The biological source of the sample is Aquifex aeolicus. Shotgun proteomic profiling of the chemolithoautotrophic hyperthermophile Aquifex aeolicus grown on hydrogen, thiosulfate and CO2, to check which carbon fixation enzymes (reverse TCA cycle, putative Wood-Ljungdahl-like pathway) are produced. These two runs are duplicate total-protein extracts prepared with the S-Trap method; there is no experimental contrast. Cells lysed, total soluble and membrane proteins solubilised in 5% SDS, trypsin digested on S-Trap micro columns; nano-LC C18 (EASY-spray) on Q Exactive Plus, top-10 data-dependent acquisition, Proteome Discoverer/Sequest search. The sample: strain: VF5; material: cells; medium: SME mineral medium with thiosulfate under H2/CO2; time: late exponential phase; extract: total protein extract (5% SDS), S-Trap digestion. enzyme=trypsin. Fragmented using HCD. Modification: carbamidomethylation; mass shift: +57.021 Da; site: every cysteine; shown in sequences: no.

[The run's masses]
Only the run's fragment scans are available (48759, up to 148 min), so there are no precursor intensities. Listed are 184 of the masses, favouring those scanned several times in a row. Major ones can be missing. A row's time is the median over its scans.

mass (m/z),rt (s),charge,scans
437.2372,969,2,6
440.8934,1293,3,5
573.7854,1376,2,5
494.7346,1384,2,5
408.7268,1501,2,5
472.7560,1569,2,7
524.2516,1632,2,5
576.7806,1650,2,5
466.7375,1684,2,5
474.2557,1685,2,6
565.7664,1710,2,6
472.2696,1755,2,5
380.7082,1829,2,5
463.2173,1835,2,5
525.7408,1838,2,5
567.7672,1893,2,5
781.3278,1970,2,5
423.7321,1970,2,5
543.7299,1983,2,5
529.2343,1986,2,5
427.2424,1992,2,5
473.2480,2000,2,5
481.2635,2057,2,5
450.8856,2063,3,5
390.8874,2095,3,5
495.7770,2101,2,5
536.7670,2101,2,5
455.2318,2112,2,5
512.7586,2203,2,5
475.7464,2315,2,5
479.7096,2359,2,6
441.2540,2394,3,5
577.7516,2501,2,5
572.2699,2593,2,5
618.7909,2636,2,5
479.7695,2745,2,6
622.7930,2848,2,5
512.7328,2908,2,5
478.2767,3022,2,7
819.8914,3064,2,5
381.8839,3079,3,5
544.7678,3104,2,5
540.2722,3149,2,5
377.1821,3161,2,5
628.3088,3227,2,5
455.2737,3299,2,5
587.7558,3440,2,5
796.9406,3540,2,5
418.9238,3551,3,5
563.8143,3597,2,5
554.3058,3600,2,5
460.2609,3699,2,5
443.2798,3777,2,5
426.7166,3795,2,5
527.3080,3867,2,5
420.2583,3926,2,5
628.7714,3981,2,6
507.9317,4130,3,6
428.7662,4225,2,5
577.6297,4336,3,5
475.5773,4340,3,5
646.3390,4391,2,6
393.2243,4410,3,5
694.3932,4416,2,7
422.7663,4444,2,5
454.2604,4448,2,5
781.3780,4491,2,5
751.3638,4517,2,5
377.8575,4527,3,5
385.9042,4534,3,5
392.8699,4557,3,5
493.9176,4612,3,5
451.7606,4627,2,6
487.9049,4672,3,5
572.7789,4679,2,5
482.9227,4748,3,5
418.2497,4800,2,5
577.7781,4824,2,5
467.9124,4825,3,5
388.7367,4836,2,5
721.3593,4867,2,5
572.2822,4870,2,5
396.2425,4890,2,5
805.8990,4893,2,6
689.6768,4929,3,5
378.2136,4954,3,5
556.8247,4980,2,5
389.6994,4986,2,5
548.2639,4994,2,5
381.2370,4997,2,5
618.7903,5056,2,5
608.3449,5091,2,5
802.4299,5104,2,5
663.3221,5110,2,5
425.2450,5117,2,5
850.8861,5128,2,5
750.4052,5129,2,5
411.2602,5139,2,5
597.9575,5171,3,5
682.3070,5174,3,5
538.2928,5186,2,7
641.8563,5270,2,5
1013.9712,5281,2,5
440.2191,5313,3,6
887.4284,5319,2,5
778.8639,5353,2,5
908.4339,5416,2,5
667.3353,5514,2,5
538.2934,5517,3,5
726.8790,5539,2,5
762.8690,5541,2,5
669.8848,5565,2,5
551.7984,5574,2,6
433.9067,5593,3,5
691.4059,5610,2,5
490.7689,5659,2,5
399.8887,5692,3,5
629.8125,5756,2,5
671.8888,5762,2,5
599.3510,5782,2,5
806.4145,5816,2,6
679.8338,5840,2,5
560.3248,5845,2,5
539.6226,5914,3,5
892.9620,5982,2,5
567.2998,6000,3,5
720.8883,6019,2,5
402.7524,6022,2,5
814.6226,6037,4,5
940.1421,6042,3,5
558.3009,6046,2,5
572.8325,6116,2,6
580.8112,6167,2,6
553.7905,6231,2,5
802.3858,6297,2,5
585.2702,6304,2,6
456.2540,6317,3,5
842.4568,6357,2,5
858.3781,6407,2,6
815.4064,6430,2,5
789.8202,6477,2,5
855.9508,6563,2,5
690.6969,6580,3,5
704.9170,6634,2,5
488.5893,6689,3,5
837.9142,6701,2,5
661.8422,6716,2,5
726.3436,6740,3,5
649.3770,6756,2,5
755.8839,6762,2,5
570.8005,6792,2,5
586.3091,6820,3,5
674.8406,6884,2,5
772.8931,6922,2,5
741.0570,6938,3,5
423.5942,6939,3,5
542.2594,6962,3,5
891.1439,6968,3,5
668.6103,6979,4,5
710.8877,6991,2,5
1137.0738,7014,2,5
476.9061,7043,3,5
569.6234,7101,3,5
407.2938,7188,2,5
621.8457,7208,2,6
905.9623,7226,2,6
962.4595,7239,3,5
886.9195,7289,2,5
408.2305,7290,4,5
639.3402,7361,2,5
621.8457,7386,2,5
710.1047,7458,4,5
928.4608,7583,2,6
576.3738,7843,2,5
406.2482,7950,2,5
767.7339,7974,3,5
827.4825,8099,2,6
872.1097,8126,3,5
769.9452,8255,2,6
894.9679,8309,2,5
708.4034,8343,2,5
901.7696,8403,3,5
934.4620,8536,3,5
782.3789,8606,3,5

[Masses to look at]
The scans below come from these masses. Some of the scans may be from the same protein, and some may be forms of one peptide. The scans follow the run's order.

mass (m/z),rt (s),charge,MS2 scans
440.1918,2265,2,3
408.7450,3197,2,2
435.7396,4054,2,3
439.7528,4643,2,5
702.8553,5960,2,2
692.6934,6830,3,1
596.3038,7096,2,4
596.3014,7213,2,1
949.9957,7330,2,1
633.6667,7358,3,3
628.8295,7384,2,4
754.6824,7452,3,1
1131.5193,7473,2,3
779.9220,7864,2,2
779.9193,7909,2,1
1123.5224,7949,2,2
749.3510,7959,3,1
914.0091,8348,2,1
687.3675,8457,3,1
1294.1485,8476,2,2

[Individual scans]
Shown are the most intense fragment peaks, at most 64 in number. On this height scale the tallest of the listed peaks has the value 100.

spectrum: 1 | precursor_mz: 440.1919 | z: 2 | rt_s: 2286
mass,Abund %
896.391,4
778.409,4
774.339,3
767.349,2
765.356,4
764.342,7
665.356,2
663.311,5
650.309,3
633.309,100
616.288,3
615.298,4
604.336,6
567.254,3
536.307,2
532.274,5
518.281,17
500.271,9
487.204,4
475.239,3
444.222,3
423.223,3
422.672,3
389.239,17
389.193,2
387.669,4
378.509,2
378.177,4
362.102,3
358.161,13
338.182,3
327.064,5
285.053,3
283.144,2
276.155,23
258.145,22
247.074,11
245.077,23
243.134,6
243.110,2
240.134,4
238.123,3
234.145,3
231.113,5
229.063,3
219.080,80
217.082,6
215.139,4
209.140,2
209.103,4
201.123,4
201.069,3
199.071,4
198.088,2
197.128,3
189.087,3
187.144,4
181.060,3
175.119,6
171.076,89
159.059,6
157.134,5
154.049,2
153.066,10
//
Ion assignments: y2 (276.155); y3 (389.239); y4 (518.281); y5 (633.309); y6 (764.342); b2 (247.074); b3 (362.102); y2-H2O (258.145); y4-H2O (500.271); y5-H2O (615.298); y5-NH3 (616.288); b2-H2O (229.063); a2 (219.080); internal-EL-CO (215.139); internal-DE-CO (217.082); internal-EL (243.134); internal-DE (245.077); internal-DEL (358.161); internal-DELE (487.204)
Best hit: DMDELEK
ID confidence: near certain, 99%

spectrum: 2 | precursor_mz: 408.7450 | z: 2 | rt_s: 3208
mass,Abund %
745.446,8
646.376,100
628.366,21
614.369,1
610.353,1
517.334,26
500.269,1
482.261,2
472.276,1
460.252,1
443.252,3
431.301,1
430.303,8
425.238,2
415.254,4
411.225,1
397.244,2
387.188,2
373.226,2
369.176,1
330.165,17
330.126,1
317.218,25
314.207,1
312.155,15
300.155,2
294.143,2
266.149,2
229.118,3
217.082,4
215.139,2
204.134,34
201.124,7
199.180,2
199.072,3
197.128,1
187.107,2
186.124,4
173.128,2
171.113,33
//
Ion assignments: y2 (204.134); y3 (317.218); y4 (430.303); y5 (517.334); y6 (646.376); y7 (745.446); y7²⁺ (373.226); b2 (171.113); b3 (300.155); b4 (387.188); b5 (500.269); y2-H2O (186.124); y2-NH3 (187.107); y6-H2O (628.366); b4-H2O (369.176); b5-H2O (482.261); a5 (472.276); internal-SL-CO (173.128); internal-ES-H2O (199.072); internal-SL (201.124); internal-ES (217.082); internal-VE (229.118); internal-ESL-H2O (312.155); internal-SLL (314.207); internal-ESL (330.165); internal-ESLL (443.252)
Best hit: AVESLLGK
ID confidence: near certain, 99%

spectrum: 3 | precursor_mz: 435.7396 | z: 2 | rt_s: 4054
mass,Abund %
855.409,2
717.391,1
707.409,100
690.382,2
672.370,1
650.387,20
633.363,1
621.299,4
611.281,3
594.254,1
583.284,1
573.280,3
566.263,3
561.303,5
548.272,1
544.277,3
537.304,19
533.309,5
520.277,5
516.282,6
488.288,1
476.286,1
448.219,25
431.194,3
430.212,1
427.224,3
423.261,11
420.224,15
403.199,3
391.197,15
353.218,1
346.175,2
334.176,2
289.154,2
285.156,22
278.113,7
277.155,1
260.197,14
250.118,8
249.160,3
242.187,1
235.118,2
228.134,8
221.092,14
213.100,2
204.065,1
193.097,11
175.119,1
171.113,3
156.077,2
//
Ion assignments: y2 (260.197); y3 (423.261); y4 (537.304); y5 (650.387); y6 (707.409); b2 (221.092); b3 (334.176); b4 (448.219); b5 (611.281); y2-H2O (242.187); y4-NH3 (520.277); y5-NH3 (633.363); y6-NH3 (690.382); b4-H2O (430.212); b4-NH3 (431.194); b5-NH3 (594.254); a2 (193.097); a4 (420.224); a5 (583.284); parent-NH3²⁺ (427.224); internal-GL (171.113); internal-LN (228.134); internal-YI-CO (249.160); internal-NY-CO (250.118); internal-YI (277.155); internal-NY (278.113); internal-GLN (285.156); internal-LNY (391.197)
Best hit: YGLNYIK
ID confidence: near certain, 99%

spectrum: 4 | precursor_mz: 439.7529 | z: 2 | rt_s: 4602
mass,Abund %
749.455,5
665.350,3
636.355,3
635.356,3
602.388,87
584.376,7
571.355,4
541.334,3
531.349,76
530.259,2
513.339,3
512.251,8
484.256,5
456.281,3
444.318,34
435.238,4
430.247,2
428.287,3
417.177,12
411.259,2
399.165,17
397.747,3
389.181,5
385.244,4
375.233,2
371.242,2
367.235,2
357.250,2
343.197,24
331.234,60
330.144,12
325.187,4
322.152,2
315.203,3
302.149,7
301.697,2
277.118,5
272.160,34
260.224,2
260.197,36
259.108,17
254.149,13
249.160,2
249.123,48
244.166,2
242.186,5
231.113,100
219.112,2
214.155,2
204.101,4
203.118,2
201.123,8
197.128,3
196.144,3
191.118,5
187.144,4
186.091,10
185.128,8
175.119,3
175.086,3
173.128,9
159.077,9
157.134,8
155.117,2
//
Ion assignments: y2 (260.197); y3 (331.234); y4 (444.318); y5 (531.349); y6 (602.388); y6²⁺ (301.697); y7 (749.455); y7²⁺ (375.233); b2 (277.118); y2-H2O (242.186); y5-H2O (513.339); y6-H2O (584.376); b2-H2O (259.108); b3-H2O (330.144); b4-H2O (417.177); b5-H2O (530.259); a2 (249.123); internal-IA-CO (157.134); internal-AS (159.077); internal-SI-CO (173.128); internal-IA (185.128); internal-FA-CO (191.118); internal-SI (201.123); internal-FA (219.112); internal-ASI-H2O (254.149); internal-ASI (272.160); internal-ASIA (343.197); internal-SIAL (385.244)
Best hit: EFASIALK
ID confidence: near certain, 99%

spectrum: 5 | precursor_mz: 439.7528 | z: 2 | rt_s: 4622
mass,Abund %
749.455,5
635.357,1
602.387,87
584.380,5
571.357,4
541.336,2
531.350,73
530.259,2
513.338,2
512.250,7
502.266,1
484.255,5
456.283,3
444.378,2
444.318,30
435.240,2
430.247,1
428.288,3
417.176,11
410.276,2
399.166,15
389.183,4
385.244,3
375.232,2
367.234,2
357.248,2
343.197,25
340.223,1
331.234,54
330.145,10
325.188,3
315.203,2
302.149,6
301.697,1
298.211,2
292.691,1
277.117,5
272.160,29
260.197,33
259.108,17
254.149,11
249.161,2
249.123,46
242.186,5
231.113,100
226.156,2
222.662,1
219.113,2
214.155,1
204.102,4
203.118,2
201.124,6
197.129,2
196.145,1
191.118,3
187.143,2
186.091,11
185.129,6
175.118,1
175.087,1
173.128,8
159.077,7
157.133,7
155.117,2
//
Same precursor as scan 4 and at about the same time. Shared peaks include scan 4's y2, y3, y4, y5, y6, y6²⁺, y7 and y7²⁺.
Ion assignments: y2 (260.197); y3 (331.234); y4 (444.318); y4²⁺ (222.662); y5 (531.350); y6 (602.387); y6²⁺ (301.697); y7 (749.455); y7²⁺ (375.232); b2 (277.117); y2-H2O (242.186); y5-H2O (513.338); y6-H2O (584.380); y6-H2O²⁺ (292.691); b2-H2O (259.108); b3-H2O (330.145); b4-H2O (417.176); b5-H2O (530.259); a2 (249.123); internal-IA-CO (157.133); internal-AS (159.077); internal-SI-CO (173.128); internal-IA (185.129); internal-FA-CO (191.118); internal-SI (201.124); internal-FA (219.113); internal-ASI-H2O (254.149); internal-ASI (272.160); internal-IAL (298.211); internal-ASIA (343.197); internal-SIAL (385.244)
Best hit: EFASIALK
ID confidence: near certain, 99%

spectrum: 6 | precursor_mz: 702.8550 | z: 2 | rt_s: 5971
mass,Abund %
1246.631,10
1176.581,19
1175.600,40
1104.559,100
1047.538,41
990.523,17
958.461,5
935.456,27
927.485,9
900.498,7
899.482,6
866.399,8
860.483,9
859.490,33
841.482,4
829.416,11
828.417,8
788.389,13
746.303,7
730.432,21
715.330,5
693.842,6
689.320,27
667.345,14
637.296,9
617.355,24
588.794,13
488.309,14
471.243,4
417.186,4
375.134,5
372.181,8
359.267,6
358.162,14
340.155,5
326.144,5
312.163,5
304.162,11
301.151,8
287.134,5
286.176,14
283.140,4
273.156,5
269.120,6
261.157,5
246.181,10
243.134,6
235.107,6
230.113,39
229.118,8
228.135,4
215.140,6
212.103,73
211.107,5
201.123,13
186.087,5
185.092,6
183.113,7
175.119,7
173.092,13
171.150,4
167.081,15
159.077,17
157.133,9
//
Ion assignments: y2 (246.181); y3 (359.267); y4 (488.309); y5 (617.355); y6 (730.432); y7 (859.490); y8 (990.523); y9 (1047.538); y10 (1104.559); y11 (1175.600); y12 (1246.631); y13²⁺ (667.345); b2 (159.077); b3 (230.113); b4 (301.151); y7-H2O (841.482); b3-H2O (212.103); b4-H2O (283.140); b5-H2O (340.155); a4 (273.156); parent-H2O²⁺ (693.842); internal-AGG (186.087); internal-EI-CO (215.140); internal-EI (243.134); internal-SAAG (287.134); internal-GGME (375.134); internal-EEIV (471.243)
Best hit: ASAAGGMEIEEIVK
ID confidence: near certain, 99%

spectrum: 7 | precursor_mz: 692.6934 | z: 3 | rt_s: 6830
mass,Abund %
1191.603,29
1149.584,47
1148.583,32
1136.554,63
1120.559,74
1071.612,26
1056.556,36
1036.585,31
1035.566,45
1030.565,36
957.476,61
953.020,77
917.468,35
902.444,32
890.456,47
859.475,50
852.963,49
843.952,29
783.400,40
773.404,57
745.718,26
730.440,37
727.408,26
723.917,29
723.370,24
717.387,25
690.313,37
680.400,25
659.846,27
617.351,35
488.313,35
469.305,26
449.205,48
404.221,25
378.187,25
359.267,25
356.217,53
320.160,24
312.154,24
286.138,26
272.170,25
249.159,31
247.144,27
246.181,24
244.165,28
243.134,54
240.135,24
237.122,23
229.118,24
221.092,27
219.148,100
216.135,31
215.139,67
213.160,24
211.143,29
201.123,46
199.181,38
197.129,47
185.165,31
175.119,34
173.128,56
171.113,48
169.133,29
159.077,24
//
Relative to scan 6, the neutral mass is about 671.36 Da heavier. Recurring here: scan 6's y2, y3, y4, y5, y6 and y7.
Ion assignments: y2 (246.181); y3 (359.267); y4 (488.313); y5 (617.351); y6 (730.440); y7 (859.475); y10 (1120.559); y11 (1191.603); b2 (216.135); b7 (727.408); y10-CH4SO (1056.556)
Best hit: SKPVIMASAAGGM(ox)EIEEIVK
ID confidence: near certain, 99%

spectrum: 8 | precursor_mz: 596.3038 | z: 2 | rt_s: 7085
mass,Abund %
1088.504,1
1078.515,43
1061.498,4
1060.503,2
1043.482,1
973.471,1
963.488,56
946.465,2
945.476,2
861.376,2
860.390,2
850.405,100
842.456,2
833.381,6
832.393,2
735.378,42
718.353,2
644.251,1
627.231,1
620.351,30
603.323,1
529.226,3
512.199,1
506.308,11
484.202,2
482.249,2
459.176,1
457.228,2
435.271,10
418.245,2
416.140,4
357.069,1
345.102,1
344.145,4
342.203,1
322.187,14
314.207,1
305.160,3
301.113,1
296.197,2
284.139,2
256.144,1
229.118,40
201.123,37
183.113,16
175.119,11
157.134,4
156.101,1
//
Ion assignments: y1 (175.119); y2 (322.187); y3 (435.271); y4 (506.308); y5 (620.351); y6 (735.378); y7 (850.405); y8 (963.488); y8²⁺ (482.249); y9 (1078.515); b2 (229.118); b3 (342.203); b4 (457.228); y2-NH3 (305.160); y3-NH3 (418.245); y5-NH3 (603.323); y6-NH3 (718.353); y7-H2O (832.393); y7-NH3 (833.381); y8-H2O (945.476); y8-NH3 (946.465); y9-H2O (1060.503); y9-NH3 (1061.498); a2 (201.123); a3 (314.207); internal-DNA (301.113); internal-DID (344.145); internal-DDN (345.102); internal-DDNA (416.140)
Best hit: LDIDDNALFR
ID confidence: near certain, 99%

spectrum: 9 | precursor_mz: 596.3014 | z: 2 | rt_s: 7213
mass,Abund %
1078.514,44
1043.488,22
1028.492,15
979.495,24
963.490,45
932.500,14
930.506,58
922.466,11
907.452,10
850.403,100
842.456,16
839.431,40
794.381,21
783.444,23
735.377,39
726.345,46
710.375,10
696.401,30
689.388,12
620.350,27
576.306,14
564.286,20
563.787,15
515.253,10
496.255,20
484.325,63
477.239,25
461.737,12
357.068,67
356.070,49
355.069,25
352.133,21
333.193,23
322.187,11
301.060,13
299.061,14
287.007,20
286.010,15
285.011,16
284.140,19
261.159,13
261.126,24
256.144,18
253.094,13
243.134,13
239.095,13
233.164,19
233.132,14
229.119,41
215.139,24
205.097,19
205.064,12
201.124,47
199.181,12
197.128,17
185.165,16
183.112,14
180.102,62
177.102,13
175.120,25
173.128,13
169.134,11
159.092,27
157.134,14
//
The same precursor as scan 8, but 2 min later. Recurring here: that scan's b2, y1, y2, y5, y6, y7, y8 and y9.
Ion assignments: y1 (175.120); y2 (322.187); y5 (620.350); y6 (735.377); y7 (850.403); y8 (963.490); y9 (1078.514); b2 (229.119); a2 (201.124)
Best hit: LDIDDNALFR
ID confidence: near certain, 99%
Looks chimeric with: FGM(ox)ITEYWK (2+, m/z 595.78): b2 (205.097); y2 (333.193); b3 (352.133); y3 (496.255); y5 (726.345); y6 (839.431); y8 (1043.488)

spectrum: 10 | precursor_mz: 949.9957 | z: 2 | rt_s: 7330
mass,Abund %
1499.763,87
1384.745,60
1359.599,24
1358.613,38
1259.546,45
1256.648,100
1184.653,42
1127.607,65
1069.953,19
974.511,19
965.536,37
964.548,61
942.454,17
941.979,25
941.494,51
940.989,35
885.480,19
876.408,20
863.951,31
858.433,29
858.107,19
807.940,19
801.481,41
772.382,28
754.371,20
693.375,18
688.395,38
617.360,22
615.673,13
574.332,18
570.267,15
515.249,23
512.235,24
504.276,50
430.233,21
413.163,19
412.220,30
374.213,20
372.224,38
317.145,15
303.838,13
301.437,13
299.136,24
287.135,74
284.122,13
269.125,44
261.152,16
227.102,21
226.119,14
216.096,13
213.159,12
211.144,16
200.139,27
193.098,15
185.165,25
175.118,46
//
Ion assignments: y1 (175.118); y4 (504.276); y5 (617.360); y6 (688.395); y7 (801.481); y8 (964.548); y9 (1127.607); y10 (1256.648); y11 (1384.745); y12 (1499.763); y14²⁺ (863.951); b3 (287.135); b5 (515.249); b7 (772.382); b3-H2O (269.125); b7-H2O (754.371); parent-H2O²⁺ (940.989); internal-TN (216.096); parent-H2O²⁺ 13C (941.494)
Best hit: ATNIDKEYYLAITLDR
ID confidence: near certain, 99%

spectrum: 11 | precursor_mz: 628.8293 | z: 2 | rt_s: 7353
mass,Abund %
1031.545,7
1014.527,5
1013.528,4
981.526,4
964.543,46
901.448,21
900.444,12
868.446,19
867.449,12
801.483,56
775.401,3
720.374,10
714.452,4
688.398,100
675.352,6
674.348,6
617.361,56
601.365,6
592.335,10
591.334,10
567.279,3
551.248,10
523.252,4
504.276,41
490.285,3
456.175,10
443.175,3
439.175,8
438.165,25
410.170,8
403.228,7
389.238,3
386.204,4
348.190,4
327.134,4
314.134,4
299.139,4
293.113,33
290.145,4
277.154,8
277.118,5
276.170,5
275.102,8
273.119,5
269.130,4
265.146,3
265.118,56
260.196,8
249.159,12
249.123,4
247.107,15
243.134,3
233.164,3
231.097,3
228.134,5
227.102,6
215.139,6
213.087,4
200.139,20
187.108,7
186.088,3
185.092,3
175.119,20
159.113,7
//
Compared with scan 10, this peptide measures about 642.33 Da lighter. The peaks in common include scan 10's y1, y4, y5, y6, y7 and y8.
Ion assignments: y1 (175.119); y2 (290.145); y3 (403.228); y4 (504.276); y5 (617.361); y6 (688.398); y7 (801.483); y8 (964.543); b2 (293.113); b3 (456.175); y2-NH3 (273.119); y3-NH3 (386.204); b2-H2O (275.102); b3-H2O (438.165); b4-H2O (551.248); a2 (265.118); internal-IT (215.139); internal-YL-CO (249.159); internal-YL (277.154); internal-YY-CO (299.139); internal-YY (327.134); internal-YLA (348.190)
Best hit: EYYLAITLDR
ID confidence: near certain, 99%
Looks chimeric with: VSFKPDPEIFETTEIK (3+, m/z 627.33): b2 (187.108); y2 (260.196); y3 (389.238); y4 (490.285); y5 (591.334); b6 (674.348); y6 (720.374); y7 (867.449); b8 (900.444); b9 (1013.528)

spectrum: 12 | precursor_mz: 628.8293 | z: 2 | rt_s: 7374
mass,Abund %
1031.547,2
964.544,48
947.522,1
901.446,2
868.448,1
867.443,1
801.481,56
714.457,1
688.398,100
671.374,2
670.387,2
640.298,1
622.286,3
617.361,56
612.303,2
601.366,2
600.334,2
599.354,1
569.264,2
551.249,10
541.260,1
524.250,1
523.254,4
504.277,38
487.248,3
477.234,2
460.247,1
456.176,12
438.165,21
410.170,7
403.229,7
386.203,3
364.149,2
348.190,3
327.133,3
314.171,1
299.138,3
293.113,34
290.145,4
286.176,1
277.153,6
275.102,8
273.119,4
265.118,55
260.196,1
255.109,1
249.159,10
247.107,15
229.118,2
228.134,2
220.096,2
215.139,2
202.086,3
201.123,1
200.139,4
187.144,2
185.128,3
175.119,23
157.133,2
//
Same precursor as scan 11 and at about the same time. The peaks in common include that scan's y1, y2, y3, y4, y5, y6, y7 and y8.
Ion assignments: y1 (175.119); y2 (290.145); y3 (403.229); y4 (504.277); y5 (617.361); y6 (688.398); y7 (801.481); y8 (964.544); b2 (293.113); b3 (456.176); b4 (569.264); b5 (640.298); y2-NH3 (273.119); y3-NH3 (386.203); y4-NH3 (487.248); y5-H2O (599.354); y5-NH3 (600.334); y6-H2O (670.387); y6-NH3 (671.374); y8-NH3 (947.522); b2-H2O (275.102); b3-H2O (438.165); b4-H2O (551.249); b5-H2O (622.286); a2 (265.118); a5 (612.303); internal-LA-CO (157.133); internal-LA (185.128); internal-IT-CO (187.144); internal-LD-CO (201.123); internal-IT (215.139); internal-LD (229.118); internal-YL-CO (249.159); internal-YL (277.153); internal-AIT (286.176); internal-YY-CO (299.138); internal-YY (327.133); internal-YLA (348.190)
Best hit: EYYLAITLDR
ID confidence: near certain, 99%

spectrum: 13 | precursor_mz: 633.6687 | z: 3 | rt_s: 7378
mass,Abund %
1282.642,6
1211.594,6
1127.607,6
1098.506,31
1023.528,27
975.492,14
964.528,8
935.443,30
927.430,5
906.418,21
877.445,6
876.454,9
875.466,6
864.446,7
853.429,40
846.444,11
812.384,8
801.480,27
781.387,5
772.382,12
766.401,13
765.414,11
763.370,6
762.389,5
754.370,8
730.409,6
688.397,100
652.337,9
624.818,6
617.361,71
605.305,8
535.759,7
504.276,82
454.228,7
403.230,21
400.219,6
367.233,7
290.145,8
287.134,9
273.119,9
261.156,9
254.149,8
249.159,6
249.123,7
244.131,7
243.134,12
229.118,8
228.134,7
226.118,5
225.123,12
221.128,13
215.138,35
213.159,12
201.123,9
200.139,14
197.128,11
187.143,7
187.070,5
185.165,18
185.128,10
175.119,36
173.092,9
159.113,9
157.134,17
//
The same neutral mass as scan 10, in a different charge state. The peaks in common include that scan's b3, b7, y1, y4, y5, y6, y7 and y9.
Ion assignments: y1 (175.119); y2 (290.145); y3 (403.230); y4 (504.276); y5 (617.361); y6 (688.397); y7 (801.480); y9 (1127.607); b2 (173.092); b3 (287.134); b4 (400.219); b7 (772.382); b8 (935.443); b9 (1098.506); b10 (1211.594); y2-NH3 (273.119); y4-NH3²⁺ (244.131); b7-H2O (754.370); internal-LA-CO (157.134); internal-LA (185.128); internal-IT-CO (187.143); internal-IT-H2O (197.128); internal-NI-CO (200.139); internal-ID-CO (201.123); internal-IT (215.138); internal-NI (228.134); internal-ID (229.118)
Best hit: ATNIDKEYYLAITLDR
ID confidence: near certain, 99%

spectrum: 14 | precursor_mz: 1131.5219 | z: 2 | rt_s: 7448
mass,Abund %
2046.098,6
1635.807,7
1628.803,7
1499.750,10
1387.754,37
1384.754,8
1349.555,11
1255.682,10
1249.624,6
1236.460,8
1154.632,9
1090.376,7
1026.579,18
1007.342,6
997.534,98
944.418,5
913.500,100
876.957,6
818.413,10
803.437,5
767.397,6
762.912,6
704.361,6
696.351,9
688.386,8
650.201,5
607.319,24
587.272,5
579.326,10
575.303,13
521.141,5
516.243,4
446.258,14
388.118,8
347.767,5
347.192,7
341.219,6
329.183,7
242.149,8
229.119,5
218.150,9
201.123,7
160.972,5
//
Ion assignments: y2 (218.150); y3 (347.192); y4 (446.258); y5 (575.303); y6 (688.386); y8 (913.500); y9 (1026.579); y10 (1154.632); y11 (1255.682); y12 (1384.754); y13 (1499.750); y14 (1628.803); b2 (229.119); b8 (1007.342); b10 (1236.460); b11 (1349.555); y3-H2O (329.183); y16-NH3²⁺ (944.418); b9-H2O (1090.376); a2 (201.123); internal-QL (242.149); internal-PQLEVE (696.351)
Best hit: DLEEM(ox)EDETQLPQLEVEAK
ID confidence: near certain, 99%

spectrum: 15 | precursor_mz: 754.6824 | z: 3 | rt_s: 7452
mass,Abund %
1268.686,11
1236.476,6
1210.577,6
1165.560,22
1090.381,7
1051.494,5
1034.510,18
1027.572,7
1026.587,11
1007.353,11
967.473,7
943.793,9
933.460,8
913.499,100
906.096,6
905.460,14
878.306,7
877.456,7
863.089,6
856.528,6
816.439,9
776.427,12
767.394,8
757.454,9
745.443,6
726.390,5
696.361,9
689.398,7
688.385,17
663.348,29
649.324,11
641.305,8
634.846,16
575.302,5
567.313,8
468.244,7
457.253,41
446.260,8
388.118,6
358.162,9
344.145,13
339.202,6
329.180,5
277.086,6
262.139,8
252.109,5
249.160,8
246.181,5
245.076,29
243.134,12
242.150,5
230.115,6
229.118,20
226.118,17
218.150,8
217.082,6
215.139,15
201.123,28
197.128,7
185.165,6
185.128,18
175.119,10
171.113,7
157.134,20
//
The same neutral mass as scan 14, at another charge and at about the same time. Shared peaks include that scan's b8, b10, y2, y4, y5, y6, y8 and y9.
Ion assignments: y2 (218.150); y4 (446.260); y5 (575.302); y6 (688.385); y7 (816.439); y8 (913.499); y8²⁺ (457.253); y9 (1026.587); b2 (229.118); b3 (358.162); b7 (878.306); b8 (1007.353); b10 (1236.476); y3-H2O (329.180); b9-H2O (1090.381); a2 (201.123); internal-QLP (339.202); internal-PQLE (468.244); internal-PQLEV (567.313); internal-PQLEVE (696.361)
Best hit: DLEEM(ox)EDETQLPQLEVEAK
ID confidence: near certain, 99%

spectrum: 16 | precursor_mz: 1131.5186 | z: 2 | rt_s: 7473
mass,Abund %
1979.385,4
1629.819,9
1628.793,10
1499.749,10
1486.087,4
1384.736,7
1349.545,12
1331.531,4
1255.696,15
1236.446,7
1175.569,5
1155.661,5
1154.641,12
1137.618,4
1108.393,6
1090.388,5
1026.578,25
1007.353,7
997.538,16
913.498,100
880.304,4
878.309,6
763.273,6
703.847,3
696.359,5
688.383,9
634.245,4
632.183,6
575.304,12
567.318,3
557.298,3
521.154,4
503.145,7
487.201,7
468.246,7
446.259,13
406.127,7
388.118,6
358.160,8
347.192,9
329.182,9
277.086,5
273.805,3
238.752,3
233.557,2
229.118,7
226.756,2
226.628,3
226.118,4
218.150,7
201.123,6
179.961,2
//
Same neutral mass as scan 15, in a different charge state and at about the same time. The peaks in common include scan 15's b7, b8, y2, y4, y5, y6, y8 and y9.
Ion assignments: y2 (218.150); y3 (347.192); y4 (446.259); y5 (575.304); y6 (688.383); y8 (913.498); y9 (1026.578); y10 (1154.641); y11 (1255.696); y12 (1384.736); y13 (1499.749); y14 (1628.793); b2 (229.118); b3 (358.160); b4 (487.201); b5 (634.245); b6 (763.273); b7 (878.309); b8 (1007.353); b9 (1108.393); b10 (1236.446); b11 (1349.545); y3-H2O (329.182); y5-H2O (557.298); y10-NH3 (1137.618); b9-H2O (1090.388); b11-H2O (1331.531); a2 (201.123); internal-PQ (226.118); internal-EM(ox) (277.086); internal-EEM(ox)-H2O (388.118); internal-EEM(ox) (406.127); internal-PQLE (468.246); internal-EM(ox)ED (521.154); internal-PQLEVE (696.359)
Best hit: DLEEM(ox)EDETQLPQLEVEAK
ID confidence: near certain, 99%

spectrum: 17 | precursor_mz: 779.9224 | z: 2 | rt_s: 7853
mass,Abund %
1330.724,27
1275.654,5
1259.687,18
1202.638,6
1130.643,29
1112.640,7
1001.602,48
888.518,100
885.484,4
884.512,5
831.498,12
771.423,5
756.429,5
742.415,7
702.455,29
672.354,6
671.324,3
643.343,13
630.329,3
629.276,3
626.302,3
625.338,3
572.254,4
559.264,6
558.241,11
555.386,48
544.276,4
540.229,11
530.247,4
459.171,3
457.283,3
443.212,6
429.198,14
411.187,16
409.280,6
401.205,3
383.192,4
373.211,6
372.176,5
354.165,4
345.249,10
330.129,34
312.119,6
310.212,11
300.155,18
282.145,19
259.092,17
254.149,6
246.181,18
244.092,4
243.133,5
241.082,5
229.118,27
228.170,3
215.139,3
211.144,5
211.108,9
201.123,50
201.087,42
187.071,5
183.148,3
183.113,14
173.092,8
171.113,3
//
Ion assignments: y2 (246.181); y3 (345.249); y5 (555.386); y6 (702.455); y7 (831.498); y8 (888.518); y9 (1001.602); y10 (1130.643); y11 (1259.687); y12 (1330.724); b2 (229.118); b3 (300.155); b4 (429.198); b5 (558.241); b6 (671.324); y2-H2O (228.170); y10-H2O (1112.640); b2-H2O (211.108); b3-H2O (282.145); b4-H2O (411.187); b5-H2O (540.229); a2 (201.123); a4 (401.205); a5 (530.247); internal-VA (171.113); internal-AE-CO (173.092); internal-PL-CO (183.148); internal-AE (201.087); internal-PL (211.144); internal-EL-CO (215.139); internal-EE-H2O (241.082); internal-EL (243.133); internal-EE (259.092); internal-PLV (310.212); internal-AEE-H2O (312.119); internal-AEE (330.129); internal-EEL-H2O (354.165); internal-EEL (372.176); internal-PLVV (409.280); internal-AEEL (443.212); internal-FPLV (457.283)
Best hit: EVAEELGEFPLVVK
ID confidence: near certain, 99%
Looks chimeric with: GEGLGNFLVLGEPEK (2+, m/z 779.91): b2 (187.071); b3 (244.092); y3 (373.211); y6 (672.354); y7 (771.423); y8 (884.512); y11 (1202.638)

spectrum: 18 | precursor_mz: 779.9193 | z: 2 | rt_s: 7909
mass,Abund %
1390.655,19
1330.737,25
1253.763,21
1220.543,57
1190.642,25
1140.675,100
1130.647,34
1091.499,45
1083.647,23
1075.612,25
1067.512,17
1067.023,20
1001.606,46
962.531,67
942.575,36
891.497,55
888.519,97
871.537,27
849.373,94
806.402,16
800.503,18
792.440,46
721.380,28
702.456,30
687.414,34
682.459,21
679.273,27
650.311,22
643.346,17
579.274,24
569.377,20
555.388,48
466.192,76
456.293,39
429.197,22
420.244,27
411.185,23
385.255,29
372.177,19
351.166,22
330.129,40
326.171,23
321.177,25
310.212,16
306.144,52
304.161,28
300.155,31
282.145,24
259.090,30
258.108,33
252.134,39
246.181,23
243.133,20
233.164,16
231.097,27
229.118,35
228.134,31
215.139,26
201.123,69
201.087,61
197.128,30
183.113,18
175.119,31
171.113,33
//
The same precursor as scan 17. Recurring here: scan 17's b4, y2, y5, y6, y8, y9, y10 and y12.
Ion assignments: y2 (246.181); y5 (555.388); y6 (702.456); y8 (888.519); y9 (1001.606); y10 (1130.647); y12 (1330.737); b2 (229.118); b3 (300.155); b4 (429.197); b3-H2O (282.145); b4-H2O (411.185); a2 (201.123); internal-PLV (310.212); internal-AEE (330.129); internal-EEL (372.177)
Best hit: EVAEELGEFPLVVK
ID confidence: near certain, 99%

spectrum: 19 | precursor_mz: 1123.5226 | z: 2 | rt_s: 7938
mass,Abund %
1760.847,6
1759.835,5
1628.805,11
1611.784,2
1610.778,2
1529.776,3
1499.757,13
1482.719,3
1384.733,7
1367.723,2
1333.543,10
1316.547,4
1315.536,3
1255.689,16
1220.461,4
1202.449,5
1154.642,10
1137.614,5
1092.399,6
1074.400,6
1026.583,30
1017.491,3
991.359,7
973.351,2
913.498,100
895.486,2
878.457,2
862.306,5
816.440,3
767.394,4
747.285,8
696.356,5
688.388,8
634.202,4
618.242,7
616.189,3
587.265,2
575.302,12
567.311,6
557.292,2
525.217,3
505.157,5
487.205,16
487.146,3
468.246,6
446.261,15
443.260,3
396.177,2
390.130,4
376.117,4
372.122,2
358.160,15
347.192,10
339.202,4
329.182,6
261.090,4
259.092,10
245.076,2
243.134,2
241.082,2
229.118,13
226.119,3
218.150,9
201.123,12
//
Against scan 16, this peptide measures about 15.99 Da lighter. Shared peaks include that scan's y6, y8, y9, y10, y11, y12, y13 and y14. Moved by the same mass: that scan's b5 to 618.242, b6 to 747.285, b7 to 862.306, b8 to 991.359, b9 to 1092.399.
Ion assignments: y2 (218.150); y3 (347.192); y4 (446.261); y5 (575.302); y6 (688.388); y7 (816.440); y8 (913.498); y9 (1026.583); y10 (1154.642); y11 (1255.689); y12 (1384.733); y13 (1499.757); y14 (1628.805); y15 (1759.835); b2 (229.118); b3 (358.160); b4 (487.205); b5 (618.242); b6 (747.285); b7 (862.306); b8 (991.359); b9 (1092.399); b10 (1220.461); b11 (1333.543); y3-H2O (329.182); y5-H2O (557.292); y8-H2O (895.486); y10-NH3 (1137.614); y13-NH3 (1482.719); y14-H2O (1610.778); y14-NH3 (1611.784); b8-H2O (973.351); b9-H2O (1074.400); b10-H2O (1202.449); b11-H2O (1315.536); a2 (201.123); internal-PQ (226.119); internal-EE-H2O (241.082); internal-LE (243.134); internal-ED (245.076); internal-EE (259.092); internal-EM (261.090); internal-QLP (339.202); internal-EEM-H2O (372.122); internal-MED (376.117); internal-EEM (390.130); internal-PQLE (468.246); internal-EMED (505.157); internal-PQLEV (567.311); internal-PQLEVE (696.356); b11-H2O 13C (1316.547); y15 13C (1760.847)
Best hit: DLEEMEDETQLPQLEVEAK
ID confidence: near certain, 99%

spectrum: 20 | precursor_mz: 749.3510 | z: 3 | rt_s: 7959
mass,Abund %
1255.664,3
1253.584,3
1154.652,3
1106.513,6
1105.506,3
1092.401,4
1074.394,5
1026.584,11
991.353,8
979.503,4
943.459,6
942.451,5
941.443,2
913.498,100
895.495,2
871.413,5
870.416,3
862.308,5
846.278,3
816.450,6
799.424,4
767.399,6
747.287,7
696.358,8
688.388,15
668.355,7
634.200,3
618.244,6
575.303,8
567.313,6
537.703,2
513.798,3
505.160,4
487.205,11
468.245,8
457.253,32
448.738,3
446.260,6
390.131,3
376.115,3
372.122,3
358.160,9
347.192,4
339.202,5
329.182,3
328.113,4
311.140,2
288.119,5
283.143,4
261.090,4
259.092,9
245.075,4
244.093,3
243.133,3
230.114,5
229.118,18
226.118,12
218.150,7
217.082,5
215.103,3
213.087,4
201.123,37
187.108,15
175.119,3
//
The same neutral mass as scan 19, in a different charge state and at about the same time. Shared peaks include scan 19's y2, y3, y4, y5, y6, y7, y8 and y9.
Ion assignments: y2 (218.150); y3 (347.192); y4 (446.260); y5 (575.303); y6 (688.388); y7 (816.450); y8 (913.498); y8²⁺ (457.253); y9 (1026.584); y9²⁺ (513.798); b2 (229.118); b3 (358.160); b4 (487.205); b5 (618.244); b6 (747.287); b7 (862.308); b8 (991.353); b9 (1092.401); y3-H2O (329.182); y7-NH3 (799.424); y8-H2O (895.495); y8-NH3²⁺ (448.738); y15-H2O²⁺ (871.413); b9-H2O (1074.394); a2 (201.123); internal-ED-CO (217.082); internal-PQ (226.118); internal-TQ (230.114); internal-LE (243.133); internal-ED (245.075); internal-EE (259.092); internal-EM (261.090); internal-QLP (339.202); internal-EEM-H2O (372.122); internal-MED (376.115); internal-EEM (390.131); internal-PQLE (468.245); internal-EMED (505.160); internal-PQLEV (567.313); internal-PQLEVE (696.358)
Best hit: DLEEMEDETQLPQLEVEAK
ID confidence: near certain, 99%

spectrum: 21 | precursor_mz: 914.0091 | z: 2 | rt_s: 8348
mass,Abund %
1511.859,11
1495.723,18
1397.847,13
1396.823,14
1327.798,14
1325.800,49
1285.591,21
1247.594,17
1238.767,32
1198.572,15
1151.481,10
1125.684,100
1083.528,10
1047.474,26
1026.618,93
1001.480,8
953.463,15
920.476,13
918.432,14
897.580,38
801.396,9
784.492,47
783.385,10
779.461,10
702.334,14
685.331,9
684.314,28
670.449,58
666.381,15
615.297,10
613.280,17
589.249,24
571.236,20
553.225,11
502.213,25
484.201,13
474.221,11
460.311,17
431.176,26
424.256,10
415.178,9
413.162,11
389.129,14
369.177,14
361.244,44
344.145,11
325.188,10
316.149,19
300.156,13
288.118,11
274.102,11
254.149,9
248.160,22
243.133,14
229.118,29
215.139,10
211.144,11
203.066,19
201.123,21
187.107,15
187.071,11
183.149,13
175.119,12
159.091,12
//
Ion assignments: y2 (248.160); y3 (361.244); y4 (460.311); y6 (670.449); y7 (784.492); y8 (897.580); y9 (1026.618); y10 (1125.684); y11 (1238.767); y12 (1325.800); y14 (1511.859); b2 (203.066); b3 (316.149); b4 (431.176); b5 (502.213); b6 (589.249); b7 (702.334); b8 (801.396); b4-H2O (413.162); b5-H2O (484.201); b6-H2O (571.236); b7-H2O (684.314); b8-H2O (783.385); a5 (474.221); internal-PL-CO (183.149); internal-DA (187.071); internal-SL (201.123); internal-PL (211.144); internal-LT (215.139); internal-DL (229.118); internal-EI (243.133); internal-DAS (274.102); internal-LDA (300.156); internal-INP (325.188); internal-DLD (344.145); internal-NPLV (424.256)
Best hit: SDLDASLVEINPLVLTK
ID confidence: near certain, 99%

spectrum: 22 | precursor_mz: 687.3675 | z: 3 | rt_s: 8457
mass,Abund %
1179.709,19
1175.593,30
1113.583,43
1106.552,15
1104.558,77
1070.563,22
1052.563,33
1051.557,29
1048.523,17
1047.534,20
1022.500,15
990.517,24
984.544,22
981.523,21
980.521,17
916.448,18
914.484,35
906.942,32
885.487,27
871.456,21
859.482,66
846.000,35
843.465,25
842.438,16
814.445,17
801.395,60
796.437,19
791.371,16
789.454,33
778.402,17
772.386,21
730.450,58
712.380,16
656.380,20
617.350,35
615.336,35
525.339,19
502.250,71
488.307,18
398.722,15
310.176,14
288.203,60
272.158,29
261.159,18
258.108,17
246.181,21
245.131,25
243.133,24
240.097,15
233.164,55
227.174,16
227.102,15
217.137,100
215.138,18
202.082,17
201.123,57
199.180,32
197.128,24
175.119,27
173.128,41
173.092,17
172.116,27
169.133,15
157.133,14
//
Relative to scan 7, the neutral mass is about 15.98 Da lighter. Shared peaks include that scan's y2, y4, y5 and y7. Shifted by that mass: that scan's y10 to 1104.558.
Ion assignments: y2 (246.181); y4 (488.307); y5 (617.350); y7 (859.482); y8 (990.517); y9 (1047.534); y10 (1104.558); y11 (1175.593); b5 (525.339); b6 (656.380); b8 (814.445); b9 (885.487); b12 (1070.563); b8-H2O (796.437); b8-H2O²⁺ (398.722); b12-H2O (1052.563)
Best hit: SKPVIMASAAGGMEIEEIVK
ID confidence: very likely, 90%
Looks chimeric with: TAIENAASVAGTM(ox)LTAEALIADLPEEK (4+, m/z 687.10): b2 (173.092); y4 (502.250); y5 (615.336); y7 (801.395); y8 (914.484)

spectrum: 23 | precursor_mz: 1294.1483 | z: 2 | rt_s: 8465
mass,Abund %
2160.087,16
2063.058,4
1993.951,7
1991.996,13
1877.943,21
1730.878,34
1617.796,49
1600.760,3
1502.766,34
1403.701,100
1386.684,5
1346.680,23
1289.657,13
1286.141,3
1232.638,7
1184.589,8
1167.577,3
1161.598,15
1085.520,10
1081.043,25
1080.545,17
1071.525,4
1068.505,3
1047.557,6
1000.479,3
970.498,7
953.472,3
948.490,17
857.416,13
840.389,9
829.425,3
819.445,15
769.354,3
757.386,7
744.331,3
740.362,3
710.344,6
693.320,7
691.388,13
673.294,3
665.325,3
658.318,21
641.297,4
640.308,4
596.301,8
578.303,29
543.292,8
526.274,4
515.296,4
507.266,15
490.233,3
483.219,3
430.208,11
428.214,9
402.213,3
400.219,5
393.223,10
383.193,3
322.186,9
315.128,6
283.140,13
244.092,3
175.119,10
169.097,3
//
Ion assignments: y1 (175.119); y2 (322.186); y3 (393.223); y4 (507.266); y5 (578.303); y6 (691.388); y7 (819.445); y8 (948.490); y9 (1047.557); y10 (1161.598); y11 (1232.638); y12 (1289.657); y13 (1346.680); y14 (1403.701); y15 (1502.766); y16 (1617.796); y17 (1730.878); y18 (1877.943); y19 (1991.996); y21 (2160.087); y21²⁺ (1080.545); b5 (428.214); b7 (596.301); b8 (710.344); b9 (857.416); b10 (970.498); b11 (1085.520); b12 (1184.589); y13-NH3²⁺ (665.325); y14-NH3 (1386.684); y16-NH3 (1600.760); b8-NH3 (693.320); b9-NH3 (840.389); b10-NH3 (953.472); b11-NH3 (1068.505); b12-NH3 (1167.577); a5 (400.219); a9 (829.425); internal-PA (169.097); internal-GGE (244.092); internal-PAN (283.140); internal-AGGE (315.128); internal-PANF (430.208); internal-PANFL (543.292); internal-PANFLD (658.318); y21²⁺ 13C (1081.043)
Best hit: LAGGEPANFLDVGGGANVEQIANAFR
ID confidence: near certain, 99%

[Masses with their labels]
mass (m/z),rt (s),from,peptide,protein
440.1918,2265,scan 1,DMDELEK,sucC
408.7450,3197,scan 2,AVESLLGK,sucC
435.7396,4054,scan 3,YGLNYIK,sucC
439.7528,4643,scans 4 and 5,EFASIALK,sucC
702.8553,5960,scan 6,ASAAGGMEIEEIVK,sucC
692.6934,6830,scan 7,SKPVIMASAAGGM(ox)EIEEIVK,sucC
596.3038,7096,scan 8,LDIDDNALFR,sucC
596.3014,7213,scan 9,LDIDDNALFR,sucC
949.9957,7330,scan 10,ATNIDKEYYLAITLDR,sucC
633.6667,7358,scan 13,ATNIDKEYYLAITLDR,sucC
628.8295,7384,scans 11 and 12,EYYLAITLDR,sucC
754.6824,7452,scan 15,DLEEM(ox)EDETQLPQLEVEAK,sucC
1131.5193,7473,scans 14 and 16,DLEEM(ox)EDETQLPQLEVEAK,sucC
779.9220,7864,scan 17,EVAEELGEFPLVVK,sucC
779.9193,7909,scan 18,EVAEELGEFPLVVK,sucC
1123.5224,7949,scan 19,DLEEMEDETQLPQLEVEAK,sucC
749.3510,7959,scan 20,DLEEMEDETQLPQLEVEAK,sucC
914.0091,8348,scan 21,SDLDASLVEINPLVLTK,sucC
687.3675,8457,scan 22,SKPVIMASAAGGMEIEEIVK,sucC
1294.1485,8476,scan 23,LAGGEPANFLDVGGGANVEQIANAFR,sucC

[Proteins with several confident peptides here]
- Scans 1, 2, 3, 4, 5, 6, 7, 8, 9, 10, 11, 12, 13, 14, 15, 16, 17, 18, 19, 20, 21, 22 and 23: 13 peptides of Succinate--CoA ligase [ADP-forming] subunit beta (sucC, O67546). These scans cover residues 33-46, 65-79, 100-115, 118-137, 172-179, 185-201, 212-221, 224-242, 244-250 and 274-299 of its 385 residues.